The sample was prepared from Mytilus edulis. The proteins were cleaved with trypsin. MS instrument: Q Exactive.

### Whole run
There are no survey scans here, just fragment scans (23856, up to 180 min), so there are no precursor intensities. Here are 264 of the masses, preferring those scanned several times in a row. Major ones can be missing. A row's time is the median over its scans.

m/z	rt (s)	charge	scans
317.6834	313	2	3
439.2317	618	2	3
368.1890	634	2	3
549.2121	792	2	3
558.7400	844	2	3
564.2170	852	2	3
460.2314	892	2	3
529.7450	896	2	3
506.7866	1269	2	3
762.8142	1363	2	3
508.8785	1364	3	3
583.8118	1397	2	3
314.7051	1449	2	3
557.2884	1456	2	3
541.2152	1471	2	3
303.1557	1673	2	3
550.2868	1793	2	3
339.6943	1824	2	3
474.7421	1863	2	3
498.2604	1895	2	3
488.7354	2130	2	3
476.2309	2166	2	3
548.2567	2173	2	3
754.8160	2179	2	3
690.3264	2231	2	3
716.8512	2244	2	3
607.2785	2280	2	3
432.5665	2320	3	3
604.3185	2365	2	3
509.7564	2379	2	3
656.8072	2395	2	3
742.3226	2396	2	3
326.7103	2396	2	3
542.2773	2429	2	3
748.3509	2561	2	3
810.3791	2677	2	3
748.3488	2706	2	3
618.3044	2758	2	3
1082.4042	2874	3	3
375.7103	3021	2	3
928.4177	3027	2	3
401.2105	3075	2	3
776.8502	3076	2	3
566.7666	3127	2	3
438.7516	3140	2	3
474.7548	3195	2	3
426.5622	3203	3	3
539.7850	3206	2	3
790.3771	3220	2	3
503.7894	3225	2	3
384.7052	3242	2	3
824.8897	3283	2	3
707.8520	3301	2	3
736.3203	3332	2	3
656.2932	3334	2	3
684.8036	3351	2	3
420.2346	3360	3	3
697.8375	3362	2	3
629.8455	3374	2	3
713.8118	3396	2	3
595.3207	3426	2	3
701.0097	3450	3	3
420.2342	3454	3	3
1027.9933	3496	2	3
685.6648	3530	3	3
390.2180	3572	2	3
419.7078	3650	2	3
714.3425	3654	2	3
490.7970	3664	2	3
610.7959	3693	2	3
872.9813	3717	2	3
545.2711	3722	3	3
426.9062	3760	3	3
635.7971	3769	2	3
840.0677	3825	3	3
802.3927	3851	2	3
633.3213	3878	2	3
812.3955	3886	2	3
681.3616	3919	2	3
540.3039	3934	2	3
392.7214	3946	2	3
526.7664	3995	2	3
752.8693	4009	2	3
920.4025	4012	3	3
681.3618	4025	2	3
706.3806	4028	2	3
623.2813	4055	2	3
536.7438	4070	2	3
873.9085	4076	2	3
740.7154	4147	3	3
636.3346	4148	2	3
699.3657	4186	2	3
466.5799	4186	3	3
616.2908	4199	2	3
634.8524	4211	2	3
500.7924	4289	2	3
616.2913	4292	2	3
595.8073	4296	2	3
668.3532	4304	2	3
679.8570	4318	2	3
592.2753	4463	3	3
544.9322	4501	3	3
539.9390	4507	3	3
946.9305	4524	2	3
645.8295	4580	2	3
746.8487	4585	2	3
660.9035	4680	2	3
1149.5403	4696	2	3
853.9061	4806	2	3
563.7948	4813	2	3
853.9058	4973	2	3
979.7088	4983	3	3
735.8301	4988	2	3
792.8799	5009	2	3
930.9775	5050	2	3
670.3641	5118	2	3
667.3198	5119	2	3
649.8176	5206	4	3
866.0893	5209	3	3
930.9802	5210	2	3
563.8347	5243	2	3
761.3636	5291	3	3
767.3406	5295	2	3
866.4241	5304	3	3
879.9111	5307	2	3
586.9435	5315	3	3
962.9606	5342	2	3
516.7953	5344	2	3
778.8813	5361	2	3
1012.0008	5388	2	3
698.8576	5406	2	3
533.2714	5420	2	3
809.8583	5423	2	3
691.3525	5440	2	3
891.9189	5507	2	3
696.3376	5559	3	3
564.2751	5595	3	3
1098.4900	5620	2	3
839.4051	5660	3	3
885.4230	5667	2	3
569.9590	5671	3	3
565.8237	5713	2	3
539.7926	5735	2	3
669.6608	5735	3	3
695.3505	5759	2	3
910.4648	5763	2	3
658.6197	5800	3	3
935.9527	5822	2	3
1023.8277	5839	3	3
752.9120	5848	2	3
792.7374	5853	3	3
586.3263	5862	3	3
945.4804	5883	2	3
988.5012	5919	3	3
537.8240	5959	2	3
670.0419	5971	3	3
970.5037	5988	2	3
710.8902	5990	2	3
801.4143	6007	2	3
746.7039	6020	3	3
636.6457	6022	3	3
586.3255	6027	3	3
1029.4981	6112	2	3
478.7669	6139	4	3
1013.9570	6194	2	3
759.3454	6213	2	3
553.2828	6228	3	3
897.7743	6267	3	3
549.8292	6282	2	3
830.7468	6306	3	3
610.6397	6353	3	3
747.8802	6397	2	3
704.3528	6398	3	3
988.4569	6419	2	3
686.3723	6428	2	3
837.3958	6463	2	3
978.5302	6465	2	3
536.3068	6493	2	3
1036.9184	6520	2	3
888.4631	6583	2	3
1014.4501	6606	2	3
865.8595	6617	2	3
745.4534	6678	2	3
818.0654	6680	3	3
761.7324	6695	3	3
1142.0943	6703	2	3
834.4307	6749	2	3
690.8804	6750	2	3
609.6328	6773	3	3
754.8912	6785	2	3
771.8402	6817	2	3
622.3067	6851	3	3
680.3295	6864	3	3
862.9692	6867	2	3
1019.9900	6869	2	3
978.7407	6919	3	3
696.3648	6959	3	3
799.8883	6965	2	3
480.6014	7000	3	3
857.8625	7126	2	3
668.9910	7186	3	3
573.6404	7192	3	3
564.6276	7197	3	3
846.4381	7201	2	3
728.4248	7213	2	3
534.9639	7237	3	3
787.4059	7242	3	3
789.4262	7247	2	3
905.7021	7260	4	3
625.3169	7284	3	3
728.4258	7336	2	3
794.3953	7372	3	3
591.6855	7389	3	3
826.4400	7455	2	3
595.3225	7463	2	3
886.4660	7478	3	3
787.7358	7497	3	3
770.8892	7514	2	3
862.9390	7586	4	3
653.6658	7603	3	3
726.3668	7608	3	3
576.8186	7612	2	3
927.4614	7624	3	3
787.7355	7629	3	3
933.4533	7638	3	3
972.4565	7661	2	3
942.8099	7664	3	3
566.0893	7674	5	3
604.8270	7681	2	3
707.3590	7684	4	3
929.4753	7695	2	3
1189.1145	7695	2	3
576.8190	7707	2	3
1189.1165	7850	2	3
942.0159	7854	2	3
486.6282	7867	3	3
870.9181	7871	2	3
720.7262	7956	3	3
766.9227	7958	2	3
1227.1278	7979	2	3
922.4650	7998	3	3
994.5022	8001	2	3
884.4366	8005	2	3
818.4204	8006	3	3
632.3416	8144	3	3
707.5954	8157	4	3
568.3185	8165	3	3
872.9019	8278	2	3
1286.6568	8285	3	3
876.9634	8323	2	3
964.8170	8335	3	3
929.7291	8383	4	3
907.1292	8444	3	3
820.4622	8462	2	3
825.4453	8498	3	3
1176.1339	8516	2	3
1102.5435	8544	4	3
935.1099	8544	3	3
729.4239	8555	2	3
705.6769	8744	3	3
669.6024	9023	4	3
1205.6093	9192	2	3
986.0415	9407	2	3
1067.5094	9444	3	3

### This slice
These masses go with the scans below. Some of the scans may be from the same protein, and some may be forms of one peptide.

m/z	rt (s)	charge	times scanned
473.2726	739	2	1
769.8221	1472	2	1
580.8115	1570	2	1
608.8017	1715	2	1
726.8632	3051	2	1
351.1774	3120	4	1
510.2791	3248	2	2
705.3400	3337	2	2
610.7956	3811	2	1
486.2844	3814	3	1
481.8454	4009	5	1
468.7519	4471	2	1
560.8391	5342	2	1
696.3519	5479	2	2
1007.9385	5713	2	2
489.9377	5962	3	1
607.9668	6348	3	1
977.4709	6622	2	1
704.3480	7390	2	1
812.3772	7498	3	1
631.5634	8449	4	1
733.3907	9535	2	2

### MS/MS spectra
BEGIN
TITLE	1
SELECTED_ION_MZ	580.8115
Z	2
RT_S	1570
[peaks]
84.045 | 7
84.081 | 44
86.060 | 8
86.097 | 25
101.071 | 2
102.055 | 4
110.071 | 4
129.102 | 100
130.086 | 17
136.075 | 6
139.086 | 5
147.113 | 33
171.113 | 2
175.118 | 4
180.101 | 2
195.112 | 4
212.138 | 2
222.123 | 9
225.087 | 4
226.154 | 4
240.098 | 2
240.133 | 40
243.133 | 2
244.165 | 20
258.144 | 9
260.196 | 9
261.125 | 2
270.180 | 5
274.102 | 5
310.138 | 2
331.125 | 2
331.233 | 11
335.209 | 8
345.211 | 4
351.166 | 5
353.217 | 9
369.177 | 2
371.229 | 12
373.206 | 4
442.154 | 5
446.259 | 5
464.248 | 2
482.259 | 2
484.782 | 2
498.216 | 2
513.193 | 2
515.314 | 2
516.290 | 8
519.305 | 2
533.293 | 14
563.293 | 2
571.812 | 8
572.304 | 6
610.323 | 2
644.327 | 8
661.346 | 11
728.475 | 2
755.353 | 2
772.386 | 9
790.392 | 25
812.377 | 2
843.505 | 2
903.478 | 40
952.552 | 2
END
Fragment annotation: 147.11 [y1 +K], 260.20 [y2 +L], 331.23 [y3 +A], 446.26 [y4 +D], 533.29 [y5 +S], 661.35 [y6 +Q], 790.39 [y7 +E], 903.48 [y8 +L], 516.29 [y9^2 +K], 258.14 [b2 +EK], 371.23 [b3 +L], 129.10 [y1-H2O], 130.09 [y1-NH3], 644.33 [y6-NH3], 772.39 [y7-H2O], 240.13 [b2-H2O], 353.22 [b3-H2O], 482.26 [b4-H2O], 610.32 [b5-H2O], 812.38 [b7-H2O], 102.06 [a1], 571.81 [prec-H2O^2], 572.30 [prec-NH3^2], 243.13 [internal LE], 274.10 [internal SDA], 331.13 [internal QSD], 84.05 [immonium E-H2O], 84.08 [immonium K-NH3], 86.10 [immonium L/I], 101.07 [immonium Q]
Likeliest peptide: EKLEQSDALK - 0.99

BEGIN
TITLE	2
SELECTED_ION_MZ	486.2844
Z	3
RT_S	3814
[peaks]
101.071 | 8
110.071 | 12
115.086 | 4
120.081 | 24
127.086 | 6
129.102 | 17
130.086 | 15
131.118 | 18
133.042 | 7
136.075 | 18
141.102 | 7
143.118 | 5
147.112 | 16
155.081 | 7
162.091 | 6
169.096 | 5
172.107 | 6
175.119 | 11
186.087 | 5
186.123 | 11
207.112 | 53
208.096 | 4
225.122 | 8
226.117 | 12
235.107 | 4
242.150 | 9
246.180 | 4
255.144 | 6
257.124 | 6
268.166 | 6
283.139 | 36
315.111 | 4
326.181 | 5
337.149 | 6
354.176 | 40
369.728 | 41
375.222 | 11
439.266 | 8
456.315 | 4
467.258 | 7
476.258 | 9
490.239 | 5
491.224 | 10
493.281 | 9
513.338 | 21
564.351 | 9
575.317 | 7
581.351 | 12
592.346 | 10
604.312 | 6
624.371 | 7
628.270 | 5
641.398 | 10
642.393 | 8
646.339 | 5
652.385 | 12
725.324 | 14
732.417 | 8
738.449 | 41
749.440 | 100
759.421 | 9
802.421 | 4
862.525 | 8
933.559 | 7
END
Fragment annotation: 175.12 [y1 +R], 581.35 [y5], 652.39 [y6 +A], 749.44 [y7 +P], 375.22 [y7^2], 862.53 [y8 +I], 933.56 [y9 +A], 242.15 [b2 +IQ], 732.42 [y7-NH3], 225.12 [b2-NH3], 226.12 [internal PAG], 257.12 [internal GQA], 283.14 [internal QPG], 354.18 [internal PGQA], 467.26 [internal PGQAI], 476.26 [internal PAGLH], 101.07 [immonium Q], 110.07 [immonium H]
Likeliest peptide: IQPGQAIPAGLHVR - 0.99

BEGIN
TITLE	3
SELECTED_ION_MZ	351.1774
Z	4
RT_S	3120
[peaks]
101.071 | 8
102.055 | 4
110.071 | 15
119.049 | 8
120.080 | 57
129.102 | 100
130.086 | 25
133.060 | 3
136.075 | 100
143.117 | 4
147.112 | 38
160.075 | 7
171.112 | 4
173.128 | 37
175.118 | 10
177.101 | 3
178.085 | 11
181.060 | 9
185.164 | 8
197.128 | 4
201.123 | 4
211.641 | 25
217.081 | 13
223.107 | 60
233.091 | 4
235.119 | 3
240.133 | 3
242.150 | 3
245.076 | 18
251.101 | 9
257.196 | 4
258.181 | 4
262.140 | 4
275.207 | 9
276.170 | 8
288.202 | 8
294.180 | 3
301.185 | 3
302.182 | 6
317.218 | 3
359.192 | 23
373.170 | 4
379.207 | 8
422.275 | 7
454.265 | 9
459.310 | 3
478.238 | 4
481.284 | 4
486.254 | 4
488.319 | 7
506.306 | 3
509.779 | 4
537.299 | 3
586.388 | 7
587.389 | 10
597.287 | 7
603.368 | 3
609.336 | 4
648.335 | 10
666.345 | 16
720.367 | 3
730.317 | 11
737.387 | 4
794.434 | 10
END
Fragment annotation: 147.11 [y1 +K], 275.21 [y2 +K], 422.28 [y3 +F], 211.64 [y3^2], 537.30 [y4 +D], 666.35 [y5 +E], 794.43 [y6 +K], 454.27 [y7^2 +L], 251.10 [b2 +SY], 129.10 [y1-H2O], 130.09 [y1-NH3], 257.20 [y2-H2O], 258.18 [y2-NH3], 648.34 [y5-H2O], 509.78 [y8-H2O^2], 233.09 [b2-H2O], 223.11 [a2], 217.08 [internal DE-CO], 245.08 [internal DE], 276.17 [internal FK], 373.17 [internal KED], 486.25 [internal DELK], 102.06 [immonium E], 120.08 [immonium F], 136.08 [immonium Y]
Likeliest peptide: SYDELKEDFKK - 0.99

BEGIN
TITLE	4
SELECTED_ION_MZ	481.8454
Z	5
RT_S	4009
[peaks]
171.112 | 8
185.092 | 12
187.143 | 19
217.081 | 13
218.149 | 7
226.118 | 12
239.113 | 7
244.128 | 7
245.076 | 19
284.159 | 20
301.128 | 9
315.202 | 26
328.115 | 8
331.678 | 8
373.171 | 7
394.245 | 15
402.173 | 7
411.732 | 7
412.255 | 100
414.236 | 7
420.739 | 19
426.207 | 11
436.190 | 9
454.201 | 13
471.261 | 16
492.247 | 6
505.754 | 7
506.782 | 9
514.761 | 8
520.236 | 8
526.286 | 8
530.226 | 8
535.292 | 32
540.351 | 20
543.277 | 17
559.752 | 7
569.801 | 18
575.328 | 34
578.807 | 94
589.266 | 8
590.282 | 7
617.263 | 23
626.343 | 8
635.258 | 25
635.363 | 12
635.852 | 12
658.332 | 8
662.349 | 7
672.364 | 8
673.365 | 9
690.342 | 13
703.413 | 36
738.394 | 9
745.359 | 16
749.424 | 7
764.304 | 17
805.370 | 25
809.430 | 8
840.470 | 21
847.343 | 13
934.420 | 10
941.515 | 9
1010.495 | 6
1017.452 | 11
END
Fragment annotation: 218.15 [y2 +AK], 315.20 [y3 +P], 412.26 [y4 +P], 540.35 [y5 +K], 703.41 [y6 +Y], 840.47 [y7 +H], 420.74 [y7^2], 941.52 [y8 +T], 471.26 [y8^2], 506.78 [y9^2 +A], 535.29 [y10^2 +G], 578.81 [y11^2 +S], 171.11 [b2 +AV], 414.24 [b4 +KD], 543.28 [b5 +E], 690.34 [b6 +F], 805.37 [b7 +D], 934.42 [b8 +E], 394.25 [y4-H2O], 526.29 [y10-H2O^2], 569.80 [y11-H2O^2], 626.34 [y12-H2O^2], 1017.45 [b9-H2O], 559.75 [b10-H2O^2], 662.35 [a6], 217.08 [internal DE-CO], 239.11 [internal TH], 244.13 [internal KD], 245.08 [internal DE], 301.13 [internal HY], 373.17 [internal KDE], 402.17 [internal THY], 520.24 [internal KDEF]
Likeliest peptide: AVKDEFDETTLSGATHYKPPAK - 0.99

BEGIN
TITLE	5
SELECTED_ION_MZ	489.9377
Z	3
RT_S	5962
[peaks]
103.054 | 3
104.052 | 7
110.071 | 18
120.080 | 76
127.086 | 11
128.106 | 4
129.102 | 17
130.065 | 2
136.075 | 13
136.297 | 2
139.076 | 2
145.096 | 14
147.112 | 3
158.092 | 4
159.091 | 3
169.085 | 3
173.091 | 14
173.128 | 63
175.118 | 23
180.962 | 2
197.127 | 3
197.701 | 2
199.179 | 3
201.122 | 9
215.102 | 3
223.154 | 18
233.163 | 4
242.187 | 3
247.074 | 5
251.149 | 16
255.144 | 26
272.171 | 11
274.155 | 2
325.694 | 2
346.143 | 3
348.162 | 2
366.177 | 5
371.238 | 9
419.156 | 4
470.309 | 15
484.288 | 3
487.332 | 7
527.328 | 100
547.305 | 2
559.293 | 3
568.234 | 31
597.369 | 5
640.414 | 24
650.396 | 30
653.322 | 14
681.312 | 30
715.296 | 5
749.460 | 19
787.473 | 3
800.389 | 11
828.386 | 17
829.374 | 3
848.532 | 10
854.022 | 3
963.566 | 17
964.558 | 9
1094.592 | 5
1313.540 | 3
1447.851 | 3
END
Fragment annotation: 175.12 [y1 +R], 272.17 [y2 +P], 371.24 [y3 +V], 470.31 [y4 +V], 527.33 [y5 +G], 640.41 [y6 +I], 787.47 [y7 +F], 251.15 [b2 +HI], 366.18 [b3 +D], 568.23 [b5 +SD], 681.31 [b6 +L], 828.39 [b7 +F], 158.09 [y1-NH3], 255.14 [y2-NH3], 348.16 [b3-H2O], 223.15 [a2], 653.32 [a6], 800.39 [a7], 197.13 [internal VP], 110.07 [immonium H], 120.08 [immonium F]
Likeliest peptide: HIDSDLFIGVVPR - 0.99

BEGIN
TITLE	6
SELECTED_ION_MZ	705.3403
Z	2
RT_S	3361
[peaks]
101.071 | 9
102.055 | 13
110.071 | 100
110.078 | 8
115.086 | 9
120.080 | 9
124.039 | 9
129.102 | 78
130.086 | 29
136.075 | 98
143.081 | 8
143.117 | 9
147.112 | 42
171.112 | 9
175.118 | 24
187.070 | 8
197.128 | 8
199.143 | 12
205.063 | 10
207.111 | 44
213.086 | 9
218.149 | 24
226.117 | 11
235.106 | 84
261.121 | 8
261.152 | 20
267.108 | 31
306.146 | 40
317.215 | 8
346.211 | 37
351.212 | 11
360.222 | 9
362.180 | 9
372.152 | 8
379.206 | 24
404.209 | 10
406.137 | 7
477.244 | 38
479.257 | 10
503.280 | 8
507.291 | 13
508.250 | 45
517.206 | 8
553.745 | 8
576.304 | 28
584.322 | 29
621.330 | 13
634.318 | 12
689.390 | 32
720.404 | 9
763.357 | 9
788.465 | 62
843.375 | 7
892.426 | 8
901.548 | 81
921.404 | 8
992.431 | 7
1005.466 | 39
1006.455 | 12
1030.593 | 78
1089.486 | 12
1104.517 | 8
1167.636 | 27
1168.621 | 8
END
Fragment annotation: 147.11 [y1 +K], 218.15 [y2 +A], 317.22 [y3 +V], 503.28 [y5 +GE], 634.32 [y6 +M], 763.36 [y7 +E], 1005.47 [y9 +NQ], 1104.52 [y10 +V], 235.11 [b2 +YA], 306.15 [b3 +A], 129.10 [y1-H2O], 130.09 [y1-NH3], 207.11 [a2], 372.15 [internal NQE], 101.07 [immonium Q], 102.06 [immonium E], 136.08 [immonium Y]
Likeliest peptide: YAAVNQEMGEVAK - 0.99
Further peaks fit a co-eluting peptide: AAVHEIVLVGGSTR/2 at m/z 704.90, with 143.08 [b2], 175.12 [y1], 379.21 [b4], 508.25 [b5], 576.30 [y6], 621.33 [b6], 689.39 [y7], 720.40 [b7], 901.55 [y9], 1167.64 [y11]

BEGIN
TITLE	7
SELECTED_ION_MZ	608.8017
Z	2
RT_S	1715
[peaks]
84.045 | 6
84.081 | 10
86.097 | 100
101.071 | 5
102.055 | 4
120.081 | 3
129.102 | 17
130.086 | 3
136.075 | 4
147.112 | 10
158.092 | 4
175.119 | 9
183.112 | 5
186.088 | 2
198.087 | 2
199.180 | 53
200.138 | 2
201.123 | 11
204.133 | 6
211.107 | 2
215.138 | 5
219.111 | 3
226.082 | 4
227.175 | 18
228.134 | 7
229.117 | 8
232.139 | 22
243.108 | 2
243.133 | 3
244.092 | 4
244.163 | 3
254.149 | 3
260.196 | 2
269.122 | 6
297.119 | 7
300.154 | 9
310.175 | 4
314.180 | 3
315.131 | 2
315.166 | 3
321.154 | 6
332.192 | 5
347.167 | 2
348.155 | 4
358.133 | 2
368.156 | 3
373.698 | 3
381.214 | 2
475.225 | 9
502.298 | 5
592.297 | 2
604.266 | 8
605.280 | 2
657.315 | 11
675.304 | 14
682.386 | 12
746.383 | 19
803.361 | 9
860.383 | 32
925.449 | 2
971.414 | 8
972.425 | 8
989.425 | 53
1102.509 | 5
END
Fragment annotation: 147.11 [y1 +K], 204.13 [y2 +G], 332.19 [y3 +Q], 502.30 [y5 +GI], 746.38 [y7 +PM(+15.99)], 373.70 [y7^2], 228.13 [b2 +IN], 129.10 [y1-H2O], 130.09 [y1-NH3], 314.18 [y3-H2O], 315.17 [y3-NH3], 682.39 [y7-CH4SO], 211.11 [b2-NH3], 200.14 [a2], 358.13 [internal NQD], 84.05 [immonium Q-NH3], 84.08 [immonium K-NH3], 86.10 [immonium L/I], 101.07 [immonium Q]
Likeliest peptide: INQDPM(+15.99)GIQGK - 0.90

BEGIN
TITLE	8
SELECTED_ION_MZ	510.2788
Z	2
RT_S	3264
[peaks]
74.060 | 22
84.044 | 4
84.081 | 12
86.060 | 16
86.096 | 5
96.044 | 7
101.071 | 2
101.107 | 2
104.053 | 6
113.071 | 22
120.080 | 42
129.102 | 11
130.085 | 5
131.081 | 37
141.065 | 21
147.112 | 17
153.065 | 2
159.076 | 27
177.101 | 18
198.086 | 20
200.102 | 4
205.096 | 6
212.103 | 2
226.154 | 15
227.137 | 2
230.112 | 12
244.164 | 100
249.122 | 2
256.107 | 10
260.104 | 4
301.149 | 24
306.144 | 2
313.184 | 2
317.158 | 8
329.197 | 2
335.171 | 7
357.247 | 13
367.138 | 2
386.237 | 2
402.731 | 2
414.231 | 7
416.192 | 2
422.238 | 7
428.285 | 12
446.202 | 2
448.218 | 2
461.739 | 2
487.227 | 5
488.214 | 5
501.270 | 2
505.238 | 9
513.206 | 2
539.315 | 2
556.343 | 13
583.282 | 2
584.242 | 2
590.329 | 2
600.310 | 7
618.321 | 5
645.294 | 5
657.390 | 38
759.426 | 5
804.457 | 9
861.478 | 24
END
Fragment annotation: 147.11 [y1 +K], 244.16 [y2 +P], 357.25 [y3 +L], 428.29 [y4 +A], 556.34 [y5 +Q], 657.39 [y6 +T], 329.20 [y6^2], 804.46 [y7 +F], 402.73 [y7^2], 861.48 [y8 +G], 159.08 [b2 +GT], 129.10 [y1-H2O], 130.09 [y1-NH3], 226.15 [y2-H2O], 227.14 [y2-NH3], 539.32 [y5-NH3], 422.24 [y8-H2O^2], 141.07 [b2-H2O], 198.09 [b3-H2O], 446.20 [b5-H2O], 645.29 [b7-H2O], 131.08 [a2], 501.27 [prec-H2O^2], 177.10 [internal GF-CO], 200.10 [internal QA], 205.10 [internal GF], 212.10 [internal TQ-H2O], 230.11 [internal TQ], 249.12 [internal FT], 301.15 [internal TQA], 306.14 [internal TGF], 313.18 [internal QAL], 414.23 [internal TQAL], 448.22 [internal FTQA], 74.06 [immonium T], 84.04 [immonium Q-NH3], 84.08 [immonium K-NH3], 86.10 [immonium L/I], 101.07 [immonium Q], 101.11 [immonium K], 120.08 [immonium F]
Likeliest peptide: GTGFTQALPK - 0.99

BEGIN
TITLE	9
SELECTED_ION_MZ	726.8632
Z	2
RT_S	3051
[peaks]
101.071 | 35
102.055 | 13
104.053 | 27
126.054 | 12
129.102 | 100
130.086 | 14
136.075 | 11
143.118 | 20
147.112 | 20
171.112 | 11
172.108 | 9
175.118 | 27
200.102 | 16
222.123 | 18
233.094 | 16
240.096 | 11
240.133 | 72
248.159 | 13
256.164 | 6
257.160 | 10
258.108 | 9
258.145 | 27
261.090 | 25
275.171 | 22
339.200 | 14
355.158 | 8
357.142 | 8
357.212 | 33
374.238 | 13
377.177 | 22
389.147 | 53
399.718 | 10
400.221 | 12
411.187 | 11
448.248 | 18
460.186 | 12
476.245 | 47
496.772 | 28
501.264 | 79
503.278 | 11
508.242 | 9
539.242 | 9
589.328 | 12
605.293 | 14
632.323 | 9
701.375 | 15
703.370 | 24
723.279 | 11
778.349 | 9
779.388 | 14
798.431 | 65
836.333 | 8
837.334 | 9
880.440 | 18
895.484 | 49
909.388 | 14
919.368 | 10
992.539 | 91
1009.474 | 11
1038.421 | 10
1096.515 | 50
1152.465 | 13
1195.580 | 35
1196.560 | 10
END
Fragment annotation: 147.11 [y1 +K], 275.17 [y2 +Q], 374.24 [y3 +V], 503.28 [y4 +E], 632.32 [y5 +E], 779.39 [y6 +F], 880.44 [y7 +T], 1009.47 [y8 +E], 1096.52 [y9 +S], 1195.58 [y10 +V], 258.15 [b2 +EK], 357.21 [b3 +V], 129.10 [y1-H2O], 130.09 [y1-NH3], 257.16 [y2-H2O], 240.13 [b2-H2O], 339.20 [b3-H2O], 102.06 [a1], 101.07 [immonium Q]
Likeliest peptide: EKVSETFEEVQK - 0.99

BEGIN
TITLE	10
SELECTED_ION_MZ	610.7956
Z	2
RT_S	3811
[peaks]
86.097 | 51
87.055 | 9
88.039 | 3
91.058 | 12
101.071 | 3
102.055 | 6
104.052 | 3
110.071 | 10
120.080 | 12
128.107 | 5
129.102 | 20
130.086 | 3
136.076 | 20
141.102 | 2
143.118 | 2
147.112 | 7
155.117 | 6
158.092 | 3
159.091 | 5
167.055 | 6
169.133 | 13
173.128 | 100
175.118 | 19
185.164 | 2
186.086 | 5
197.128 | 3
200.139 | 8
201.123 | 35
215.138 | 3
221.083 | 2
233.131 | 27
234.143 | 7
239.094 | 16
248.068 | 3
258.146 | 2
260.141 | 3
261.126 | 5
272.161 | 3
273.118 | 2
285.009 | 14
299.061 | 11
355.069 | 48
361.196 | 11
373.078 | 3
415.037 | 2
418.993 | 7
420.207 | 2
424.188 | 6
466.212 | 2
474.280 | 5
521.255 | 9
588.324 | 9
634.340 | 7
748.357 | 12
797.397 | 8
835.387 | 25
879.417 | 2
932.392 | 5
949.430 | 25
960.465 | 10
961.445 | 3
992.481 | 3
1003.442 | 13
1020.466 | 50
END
Fragment annotation: 175.12 [y1 +R], 361.20 [y2 +W], 474.28 [y3 +I], 588.32 [y4 +N], 748.36 [y5 +C(+57.02)], 835.39 [y6 +S], 949.43 [y7 +N], 1020.47 [y8 +A], 201.12 [b2 +SI], 272.16 [b3 +A], 158.09 [y1-NH3], 466.21 [y7-H2O^2], 1003.44 [y8-NH3], 173.13 [a2], 186.09 [internal AN], 248.07 [internal SC(+57.02)], 273.12 [internal ANS], 86.10 [immonium L/I], 87.06 [immonium N], 159.09 [immonium W]
Likeliest peptide: SIANSC(+57.02)NIWR - 0.99

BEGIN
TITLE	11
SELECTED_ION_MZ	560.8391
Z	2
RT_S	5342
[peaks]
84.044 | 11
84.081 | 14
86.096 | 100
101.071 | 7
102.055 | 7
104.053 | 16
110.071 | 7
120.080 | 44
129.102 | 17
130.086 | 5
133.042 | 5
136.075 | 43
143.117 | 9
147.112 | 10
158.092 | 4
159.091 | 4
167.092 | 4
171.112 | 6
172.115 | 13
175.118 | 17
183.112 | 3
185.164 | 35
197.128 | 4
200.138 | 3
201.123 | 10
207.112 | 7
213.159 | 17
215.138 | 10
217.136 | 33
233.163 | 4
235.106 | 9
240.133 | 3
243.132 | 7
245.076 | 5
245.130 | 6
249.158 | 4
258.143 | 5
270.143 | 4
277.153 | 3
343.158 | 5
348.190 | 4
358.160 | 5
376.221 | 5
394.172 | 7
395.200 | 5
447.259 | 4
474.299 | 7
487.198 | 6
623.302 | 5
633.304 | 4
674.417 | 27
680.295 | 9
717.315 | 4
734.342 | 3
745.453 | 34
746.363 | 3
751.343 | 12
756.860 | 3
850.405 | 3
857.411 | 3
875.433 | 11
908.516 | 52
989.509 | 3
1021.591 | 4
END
Fragment annotation: 175.12 [y1 +R], 474.30 [y4 +SIV], 674.42 [y6 +IS], 745.45 [y7 +A], 908.52 [y8 +Y], 1021.59 [y9 +L], 213.16 [b2 +VL], 376.22 [b3 +Y], 447.26 [b4 +A], 158.09 [y1-NH3], 185.16 [a2], 183.11 [internal IS-H2O], 201.12 [internal IS], 207.11 [internal YA-CO], 235.11 [internal YA], 249.16 [internal LY-CO], 277.15 [internal LY], 348.19 [internal LYA], 86.10 [immonium L/I], 136.08 [immonium Y]
Likeliest peptide: VLYAISSIVR - 0.99

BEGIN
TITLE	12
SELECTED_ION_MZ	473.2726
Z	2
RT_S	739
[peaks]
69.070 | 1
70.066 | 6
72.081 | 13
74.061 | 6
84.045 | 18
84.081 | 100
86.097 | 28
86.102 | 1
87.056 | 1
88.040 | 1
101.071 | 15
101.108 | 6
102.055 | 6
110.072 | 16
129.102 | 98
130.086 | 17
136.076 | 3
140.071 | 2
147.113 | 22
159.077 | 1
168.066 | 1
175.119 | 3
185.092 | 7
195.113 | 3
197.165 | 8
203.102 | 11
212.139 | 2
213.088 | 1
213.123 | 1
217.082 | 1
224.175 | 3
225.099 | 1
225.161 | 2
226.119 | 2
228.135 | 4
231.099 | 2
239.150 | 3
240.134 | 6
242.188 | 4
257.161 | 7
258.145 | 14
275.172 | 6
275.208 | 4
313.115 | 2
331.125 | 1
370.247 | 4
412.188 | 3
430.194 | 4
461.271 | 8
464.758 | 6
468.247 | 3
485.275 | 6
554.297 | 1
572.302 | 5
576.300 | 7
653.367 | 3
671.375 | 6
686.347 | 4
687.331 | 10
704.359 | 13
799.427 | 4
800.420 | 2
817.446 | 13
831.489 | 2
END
Fragment annotation: 147.11 [y1 +K], 275.17 [y2 +Q], 461.27 [y4 +SV], 576.30 [y5 +D], 704.36 [y6 +Q], 817.45 [y7 +L], 242.19 [b2 +KL], 370.25 [b3 +Q], 485.28 [b4 +D], 572.30 [b5 +S], 671.38 [b6 +V], 799.43 [b7 +Q], 129.10 [y1-H2O], 130.09 [y1-NH3], 257.16 [y2-H2O], 258.15 [y2-NH3], 686.35 [y6-H2O], 687.33 [y6-NH3], 800.42 [y7-NH3], 224.18 [b2-H2O], 225.16 [b2-NH3], 468.25 [b4-NH3], 554.30 [b5-H2O], 653.37 [b6-H2O], 101.11 [a1], 464.76 [prec-NH3^2], 313.12 [internal QDS-H2O], 331.13 [internal QDS], 430.19 [internal QDSV], 72.08 [immonium V], 84.05 [immonium Q-NH3], 84.08 [immonium K-NH3], 86.10 [immonium L/I], 88.04 [immonium D], 101.07 [immonium Q]
Likeliest peptide: KLQDSVQK - 0.99

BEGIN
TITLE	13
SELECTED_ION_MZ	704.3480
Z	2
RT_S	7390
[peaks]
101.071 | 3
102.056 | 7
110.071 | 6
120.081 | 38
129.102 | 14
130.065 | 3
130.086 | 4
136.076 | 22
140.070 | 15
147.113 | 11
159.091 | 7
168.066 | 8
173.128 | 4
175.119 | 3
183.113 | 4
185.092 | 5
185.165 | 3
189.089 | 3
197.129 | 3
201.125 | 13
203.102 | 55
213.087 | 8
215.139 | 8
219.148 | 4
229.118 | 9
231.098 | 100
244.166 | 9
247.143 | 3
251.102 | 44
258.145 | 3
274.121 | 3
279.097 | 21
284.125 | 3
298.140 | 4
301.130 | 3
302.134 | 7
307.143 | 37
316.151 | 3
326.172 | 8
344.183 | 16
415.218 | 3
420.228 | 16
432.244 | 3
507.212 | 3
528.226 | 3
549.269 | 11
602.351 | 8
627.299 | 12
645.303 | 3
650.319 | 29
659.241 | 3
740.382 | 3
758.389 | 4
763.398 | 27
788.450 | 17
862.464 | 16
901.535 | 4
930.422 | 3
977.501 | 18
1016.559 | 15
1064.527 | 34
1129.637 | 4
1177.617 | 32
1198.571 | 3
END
Fragment annotation: 147.11 [y1 +K], 307.14 [y2 +C(+57.02)], 420.23 [y3 +I], 549.27 [y4 +E], 650.32 [y5 +T], 763.40 [y6 +L], 862.46 [y7 +V], 977.50 [y8 +D], 1064.53 [y9 +S], 1177.62 [y10 +L], 231.10 [b2 +TE], 344.18 [b3 +L], 645.30 [b6 +SDV], 758.39 [b7 +L], 129.10 [y1-H2O], 130.09 [y1-NH3], 213.09 [b2-H2O], 326.17 [b3-H2O], 528.23 [b5-H2O], 627.30 [b6-H2O], 740.38 [b7-H2O], 203.10 [a2], 173.13 [internal LS-CO], 183.11 [internal LS-H2O], 197.13 [internal LT-H2O], 201.13 [internal LS], 215.14 [internal LT], 274.12 [internal IC(+57.02)], 284.13 [internal SDV-H2O], 298.14 [internal LSD-H2O], 302.13 [internal SDV], 316.15 [internal LSD], 415.22 [internal LSDV], 102.06 [immonium E]
Likeliest peptide: TELSDVLTEIC(+57.02)K - 0.90

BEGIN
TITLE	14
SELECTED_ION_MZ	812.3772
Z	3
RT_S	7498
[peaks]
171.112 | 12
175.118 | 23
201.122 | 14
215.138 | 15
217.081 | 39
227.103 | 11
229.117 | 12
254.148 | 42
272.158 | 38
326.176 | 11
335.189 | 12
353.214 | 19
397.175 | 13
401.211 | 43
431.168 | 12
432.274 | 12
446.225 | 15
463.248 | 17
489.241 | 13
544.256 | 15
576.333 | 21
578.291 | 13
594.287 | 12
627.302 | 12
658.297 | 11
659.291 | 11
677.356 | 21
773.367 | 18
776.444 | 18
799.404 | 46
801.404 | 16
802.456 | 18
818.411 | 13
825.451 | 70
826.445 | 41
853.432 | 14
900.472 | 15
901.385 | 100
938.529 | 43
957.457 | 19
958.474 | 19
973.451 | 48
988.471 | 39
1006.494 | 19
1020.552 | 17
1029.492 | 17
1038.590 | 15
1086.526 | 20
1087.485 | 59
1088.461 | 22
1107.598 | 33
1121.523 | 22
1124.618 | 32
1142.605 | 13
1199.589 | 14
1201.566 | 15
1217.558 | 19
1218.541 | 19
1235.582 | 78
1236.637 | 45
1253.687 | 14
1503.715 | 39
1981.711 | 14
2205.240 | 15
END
Fragment annotation: 335.19 [y3 +TSK], 463.25 [y4 +Q], 576.33 [y5 +I], 776.44 [y7 +SL], 1006.49 [y9 +DD], 1121.52 [y10 +D], 1235.58 [y11 +N], 658.30 [b6], 901.39 [b8 +EN], 446.23 [y4-NH3], 988.47 [y9-H2O], 1217.56 [y11-H2O], 1218.54 [y11-NH3]
Likeliest peptide: KADDDLENWLNDDDSLIQTSK - 0.99

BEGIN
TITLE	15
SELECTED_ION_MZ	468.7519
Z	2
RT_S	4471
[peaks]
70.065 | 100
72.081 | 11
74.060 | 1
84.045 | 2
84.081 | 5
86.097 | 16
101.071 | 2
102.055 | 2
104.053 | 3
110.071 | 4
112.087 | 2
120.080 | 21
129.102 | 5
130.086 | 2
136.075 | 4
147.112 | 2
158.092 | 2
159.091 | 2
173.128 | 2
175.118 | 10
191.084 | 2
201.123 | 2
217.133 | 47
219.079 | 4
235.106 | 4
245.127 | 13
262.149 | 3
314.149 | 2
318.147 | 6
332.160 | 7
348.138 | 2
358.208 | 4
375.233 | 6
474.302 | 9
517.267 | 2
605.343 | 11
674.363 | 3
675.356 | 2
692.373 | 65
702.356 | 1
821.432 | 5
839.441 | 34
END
Fragment annotation: 175.12 [y1 +R], 262.15 [y2 +S], 375.23 [y3 +L], 474.30 [y4 +V], 605.34 [y5 +M], 692.37 [y6 +S], 839.44 [y7 +F], 245.13 [b2 +PF], 332.16 [b3 +S], 675.36 [b6 +MVL], 158.09 [y1-NH3], 358.21 [y3-NH3], 674.36 [y6-H2O], 821.43 [y7-H2O], 314.15 [b3-H2O], 217.13 [a2], 173.13 [internal LS-CO], 191.08 [internal SM-CO], 201.12 [internal LS], 219.08 [internal SM], 235.11 [internal FS], 318.15 [internal SMV], 70.07 [immonium P], 72.08 [immonium V], 86.10 [immonium L/I], 104.05 [immonium M], 112.09 [immonium R-NH3], 120.08 [immonium F]
Likeliest peptide: PFSMVLSR - 0.99

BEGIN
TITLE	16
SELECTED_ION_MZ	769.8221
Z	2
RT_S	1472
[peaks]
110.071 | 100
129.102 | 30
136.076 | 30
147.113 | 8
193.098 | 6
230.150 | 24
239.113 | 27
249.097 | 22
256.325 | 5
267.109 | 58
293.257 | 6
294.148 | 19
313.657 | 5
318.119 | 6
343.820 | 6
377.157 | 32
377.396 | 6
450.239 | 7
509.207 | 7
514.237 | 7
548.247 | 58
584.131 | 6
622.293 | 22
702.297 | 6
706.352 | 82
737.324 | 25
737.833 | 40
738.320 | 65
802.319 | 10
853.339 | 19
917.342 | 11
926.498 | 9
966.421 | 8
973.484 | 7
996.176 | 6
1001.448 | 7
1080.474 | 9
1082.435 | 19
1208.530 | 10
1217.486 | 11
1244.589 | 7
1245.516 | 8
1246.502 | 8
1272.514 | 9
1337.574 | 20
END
Fragment annotation: nothing assigned
Likeliest peptide: none found

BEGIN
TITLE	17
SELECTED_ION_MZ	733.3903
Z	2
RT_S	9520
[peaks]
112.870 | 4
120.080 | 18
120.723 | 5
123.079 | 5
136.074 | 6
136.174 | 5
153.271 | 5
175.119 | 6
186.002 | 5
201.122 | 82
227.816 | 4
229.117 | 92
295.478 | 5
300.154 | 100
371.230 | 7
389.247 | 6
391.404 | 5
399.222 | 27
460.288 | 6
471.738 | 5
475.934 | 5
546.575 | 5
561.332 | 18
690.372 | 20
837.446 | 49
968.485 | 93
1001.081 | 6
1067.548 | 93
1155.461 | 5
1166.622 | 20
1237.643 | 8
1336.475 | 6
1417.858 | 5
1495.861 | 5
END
Fragment annotation: nothing assigned
Likeliest peptide: not identified

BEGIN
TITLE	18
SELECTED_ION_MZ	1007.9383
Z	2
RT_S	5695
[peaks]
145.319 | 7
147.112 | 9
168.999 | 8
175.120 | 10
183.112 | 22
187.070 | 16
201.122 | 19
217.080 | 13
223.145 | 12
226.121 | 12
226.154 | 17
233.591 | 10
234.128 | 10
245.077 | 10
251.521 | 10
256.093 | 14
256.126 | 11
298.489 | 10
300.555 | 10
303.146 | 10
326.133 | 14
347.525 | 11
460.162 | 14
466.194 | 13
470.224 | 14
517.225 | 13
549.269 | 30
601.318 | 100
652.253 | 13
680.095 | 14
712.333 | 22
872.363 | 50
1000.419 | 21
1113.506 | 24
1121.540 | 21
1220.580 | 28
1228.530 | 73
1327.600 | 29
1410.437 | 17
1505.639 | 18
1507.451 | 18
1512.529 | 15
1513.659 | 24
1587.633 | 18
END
Fragment annotation: nothing assigned
Likeliest peptide: not identified

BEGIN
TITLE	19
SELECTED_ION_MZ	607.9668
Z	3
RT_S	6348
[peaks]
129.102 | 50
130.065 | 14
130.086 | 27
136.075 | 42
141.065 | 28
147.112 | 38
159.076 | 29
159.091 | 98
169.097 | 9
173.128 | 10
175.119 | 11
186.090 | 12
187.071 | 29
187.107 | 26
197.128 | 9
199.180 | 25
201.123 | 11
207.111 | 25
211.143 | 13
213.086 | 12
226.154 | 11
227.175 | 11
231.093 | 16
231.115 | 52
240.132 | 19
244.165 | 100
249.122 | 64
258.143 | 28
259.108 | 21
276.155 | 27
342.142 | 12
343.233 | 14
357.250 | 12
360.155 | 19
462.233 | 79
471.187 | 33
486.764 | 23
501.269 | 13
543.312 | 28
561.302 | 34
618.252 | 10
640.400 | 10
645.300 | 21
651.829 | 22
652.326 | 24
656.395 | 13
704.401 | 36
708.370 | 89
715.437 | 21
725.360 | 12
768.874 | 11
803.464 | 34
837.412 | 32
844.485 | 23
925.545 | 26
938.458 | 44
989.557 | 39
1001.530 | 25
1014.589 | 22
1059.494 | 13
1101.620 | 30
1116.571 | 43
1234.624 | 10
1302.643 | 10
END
Fragment annotation: 147.11 [y1 +K], 244.17 [y2 +P], 357.25 [y3 +L], 543.31 [y5 +GE], 656.40 [y6 +L], 1001.53 [y8 +C(+57.02)K(+57.02)], 501.27 [y8^2], 1116.57 [y9 +D], 1302.64 [y10 +W], 651.83 [y10^2], 725.36 [y11^2 +F], 768.87 [y12^2 +S], 187.07 [b2 +AD], 129.10 [y1-H2O], 130.09 [y1-NH3], 226.15 [y2-H2O], 159.08 [a2], 258.14 [a3], 159.09 [immonium W], 652.33 [y10^2 13C]
Likeliest peptide: ADVSFWDC(+57.02)K(+57.02)LGELPK - 0.90

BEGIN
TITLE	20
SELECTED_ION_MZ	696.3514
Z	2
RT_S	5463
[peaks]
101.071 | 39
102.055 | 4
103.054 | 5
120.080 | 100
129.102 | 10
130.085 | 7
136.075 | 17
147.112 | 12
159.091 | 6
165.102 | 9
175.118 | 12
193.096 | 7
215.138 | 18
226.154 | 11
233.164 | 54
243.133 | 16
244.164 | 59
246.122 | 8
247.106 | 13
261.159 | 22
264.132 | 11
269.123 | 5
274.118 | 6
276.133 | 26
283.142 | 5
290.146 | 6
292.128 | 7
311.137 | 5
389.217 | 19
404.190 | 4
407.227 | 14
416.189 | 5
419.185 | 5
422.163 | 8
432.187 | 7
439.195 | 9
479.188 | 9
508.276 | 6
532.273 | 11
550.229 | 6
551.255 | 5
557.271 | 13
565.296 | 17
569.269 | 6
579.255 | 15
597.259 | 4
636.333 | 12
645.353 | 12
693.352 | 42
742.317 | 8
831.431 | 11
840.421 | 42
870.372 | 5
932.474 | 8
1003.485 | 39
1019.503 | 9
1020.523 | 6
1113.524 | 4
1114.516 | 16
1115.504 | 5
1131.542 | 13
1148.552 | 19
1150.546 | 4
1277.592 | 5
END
Fragment annotation: 147.11 [y1 +K], 244.16 [y2 +P], 407.23 [y3 +Y], 508.28 [y4 +T], 565.30 [y5 +G], 636.33 [y6 +A], 693.35 [y7 +G], 840.42 [y8 +F], 1003.49 [y9 +Y], 1131.54 [y10 +Q], 261.16 [b2 +LF], 389.22 [b3 +Q], 129.10 [y1-H2O], 130.09 [y1-NH3], 226.15 [y2-H2O], 1113.52 [y10-H2O], 1114.52 [y10-NH3], 557.27 [y10-H2O^2], 233.16 [a2], 264.13 [internal QY-CO], 276.13 [internal FQ], 283.14 [internal YF-CO], 292.13 [internal QY], 311.14 [internal YF], 439.20 [internal FQY], 101.07 [immonium Q], 120.08 [immonium F], 136.08 [immonium Y]
Likeliest peptide: LFQYFGAGTYPK - 0.99

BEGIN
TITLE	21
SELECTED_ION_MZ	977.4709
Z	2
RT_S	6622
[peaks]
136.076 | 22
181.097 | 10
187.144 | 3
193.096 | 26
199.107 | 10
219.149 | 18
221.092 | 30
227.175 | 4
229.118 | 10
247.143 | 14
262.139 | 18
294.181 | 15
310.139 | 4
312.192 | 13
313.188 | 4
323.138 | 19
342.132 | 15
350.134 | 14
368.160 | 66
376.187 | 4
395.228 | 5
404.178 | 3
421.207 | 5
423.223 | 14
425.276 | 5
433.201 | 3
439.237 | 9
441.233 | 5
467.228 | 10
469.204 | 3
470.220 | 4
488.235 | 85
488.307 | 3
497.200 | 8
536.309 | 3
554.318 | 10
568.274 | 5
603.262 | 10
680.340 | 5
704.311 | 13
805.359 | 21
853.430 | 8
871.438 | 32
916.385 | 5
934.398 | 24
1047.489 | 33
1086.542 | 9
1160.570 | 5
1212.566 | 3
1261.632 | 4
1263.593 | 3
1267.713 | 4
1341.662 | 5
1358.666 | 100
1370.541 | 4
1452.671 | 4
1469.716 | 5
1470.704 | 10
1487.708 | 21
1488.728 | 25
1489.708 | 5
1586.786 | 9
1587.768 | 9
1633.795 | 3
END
Fragment annotation: 262.14 [y2 +DK], 488.24 [y4 +PE], 603.26 [y5 +D], 704.31 [y6 +T], 805.36 [y7 +T], 934.40 [y8 +E], 1047.49 [y9 +I], 1160.57 [y10 +I], 1261.63 [y11 +T], 1358.67 [y12 +P], 1487.71 [y13 +E], 1586.79 [y14 +V], 221.09 [b2 +GY], 368.16 [b3 +F], 467.23 [b4 +V], 470.22 [y4-H2O], 916.39 [y8-H2O], 1469.72 [y13-H2O], 1470.70 [y13-NH3], 193.10 [a2], 439.24 [a4], 181.10 [internal PT-H2O], 199.11 [internal PT], 219.15 [internal FV-CO], 227.18 [internal II], 229.12 [internal VE], 247.14 [internal FV], 294.18 [internal PTI-H2O], 312.19 [internal PTI], 342.13 [internal DPE], 376.19 [internal FVE], 425.28 [internal PTII], 441.23 [internal EPTI], 554.32 [internal PTIIE], 136.08 [immonium Y]
Likeliest peptide: GYFVEPTIIETTDPEDK - 0.99

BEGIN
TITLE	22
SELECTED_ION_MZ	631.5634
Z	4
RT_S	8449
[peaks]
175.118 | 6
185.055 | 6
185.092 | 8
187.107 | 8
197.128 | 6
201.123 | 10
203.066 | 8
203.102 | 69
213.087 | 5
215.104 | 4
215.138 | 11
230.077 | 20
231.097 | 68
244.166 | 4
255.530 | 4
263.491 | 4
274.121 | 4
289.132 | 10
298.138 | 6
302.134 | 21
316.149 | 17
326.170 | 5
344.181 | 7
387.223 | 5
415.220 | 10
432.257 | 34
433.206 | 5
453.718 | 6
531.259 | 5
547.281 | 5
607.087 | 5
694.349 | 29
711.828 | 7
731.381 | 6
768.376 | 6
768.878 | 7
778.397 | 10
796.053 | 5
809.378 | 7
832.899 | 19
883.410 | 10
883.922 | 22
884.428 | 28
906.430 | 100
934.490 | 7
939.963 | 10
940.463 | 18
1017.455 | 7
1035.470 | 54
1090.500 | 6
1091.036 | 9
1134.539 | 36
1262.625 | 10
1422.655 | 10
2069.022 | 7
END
Relative to scan 13, the neutral mass is about 1115.54 Da heavier. Recurring here: scan 13's b2 and b3. Shifted by that mass: scan 13's y2 to 1422.66 (y11 here).
Fragment annotation: 175.12 [y1 +R], 432.26 [y3 +KE], 547.28 [y4 +D], 694.35 [y5 +F], 809.38 [y6 +D], 906.43 [y7 +P], 453.72 [y7^2], 1035.47 [y8 +E], 1134.54 [y9 +V], 1262.63 [y10 +K], 1422.66 [y11 +C(+57.02)], 711.83 [y11^2], 768.38 [y12^2 +I], 832.90 [y13^2 +E], 939.96 [y15^2 +LT], 231.10 [b2 +TE], 344.18 [b3 +L], 1017.46 [y8-H2O], 213.09 [b2-H2O], 326.17 [b3-H2O], 203.10 [a2], 185.06 [internal SD-H2O], 187.11 [internal DV-CO], 197.13 [internal LT-H2O], 201.12 [internal LS], 203.07 [internal SD], 215.10 [internal DV], 215.14 [internal LT], 274.12 [internal IC(+57.02)], 289.13 [internal C(+57.02)K], 298.14 [internal LSD-H2O], 302.13 [internal SDV], 316.15 [internal LSD], 415.22 [internal LSDV], 531.26 [internal EIC(+57.02)K], 768.88 [y12^2 13C], 940.46 [y15^2 13C]
Likeliest peptide: TELSDVLTEIC(+57.02)KVEPDFDKER - 0.99

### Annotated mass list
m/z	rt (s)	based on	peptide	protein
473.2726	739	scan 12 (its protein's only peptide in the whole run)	KLQDSVQK	SQOR (A0A8S3TYS5) (rests on one peptide)
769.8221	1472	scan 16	no label	-
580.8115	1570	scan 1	EKLEQSDALK	TIM44 (A0A8S3U6B7)
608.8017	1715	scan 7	INQDPM(+15.99)GIQGK	Alpha-galactosidase (A0A8S3TMT7)
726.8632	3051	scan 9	EKVSETFEEVQK	TIM44 (A0A8S3U6B7)
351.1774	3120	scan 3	SYDELKEDFKK	Nucleotide exchange factor SIL1 (A0A8S3PYT8)
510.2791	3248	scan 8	GTGFTQALPK	ATPeF0F (A0A8S3V6D8)
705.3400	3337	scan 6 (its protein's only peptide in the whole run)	YAAVNQEMGEVAK	COX18 (A0A8S3RU29) (rests on one peptide)
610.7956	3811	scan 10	SIANSC(+57.02)NIWR	Alpha-galactosidase (A0A8S3TMT7)
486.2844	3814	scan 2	IQPGQAIPAGLHVR	Nucleotide exchange factor SIL1 (A0A8S3PYT8)
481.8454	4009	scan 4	AVKDEFDETTLSGATHYKPPAK	TIM44 (A0A8S3U6B7)
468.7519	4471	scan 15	PFSMVLSR	ATPeF0F (A0A8S3V6D8)
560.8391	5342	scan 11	VLYAISSIVR	Nucleotide exchange factor SIL1 (A0A8S3PYT8)
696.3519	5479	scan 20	LFQYFGAGTYPK	ATPeF0F (A0A8S3V6D8)
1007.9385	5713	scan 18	no label	-
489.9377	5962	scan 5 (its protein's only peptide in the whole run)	HIDSDLFIGVVPR	MYH1s (A0A8S3UYN3) (rests on one peptide)
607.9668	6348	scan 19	ADVSFWDC(+57.02)K(+57.02)LGELPK	ATPeF0F (A0A8S3V6D8)
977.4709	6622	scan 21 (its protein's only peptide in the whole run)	GYFVEPTIIETTDPEDK	Multifunctional fusion protein (A0A8S3R7Q7) (rests on one peptide)
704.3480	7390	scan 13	TELSDVLTEIC(+57.02)K	TIM44 (A0A8S3U6B7)
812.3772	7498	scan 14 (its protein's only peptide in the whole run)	KADDDLENWLNDDDSLIQTSK	ADP-ribosylation factor GTPase-activating protein 1 (A0A8S3SWH1) (rests on one peptide)
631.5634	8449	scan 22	TELSDVLTEIC(+57.02)KVEPDFDKER	TIM44 (A0A8S3U6B7)
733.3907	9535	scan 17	no label	-

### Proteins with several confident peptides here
- Scans 1, 4, 9, 13 and 22: 5 peptides of TIM44 (MEDL_51466, A0A8S3U6B7). These scans cover residues 106-115, 140-151, 225-246 and 333-353 of its 389 residues.
- Scans 2, 3 and 11: 3 peptides of Nucleotide exchange factor SIL1 (MEDL_2372, A0A8S3PYT8). These scans cover residues 53-66, 138-148 and 264-273 of its 433 residues.
- Scans 7 and 10: 2 peptides of Alpha-galactosidase (MEDL_47623, A0A8S3TMT7). These scans cover residues 143-152 and 244-254 of its 343 residues.
- Scans 8, 15, 19 and 20: 4 peptides of ATPeF0F (MEDL_62104, A0A8S3V6D8). These scans cover residues 80-101, 120-134 and 145-152 of its 199 residues.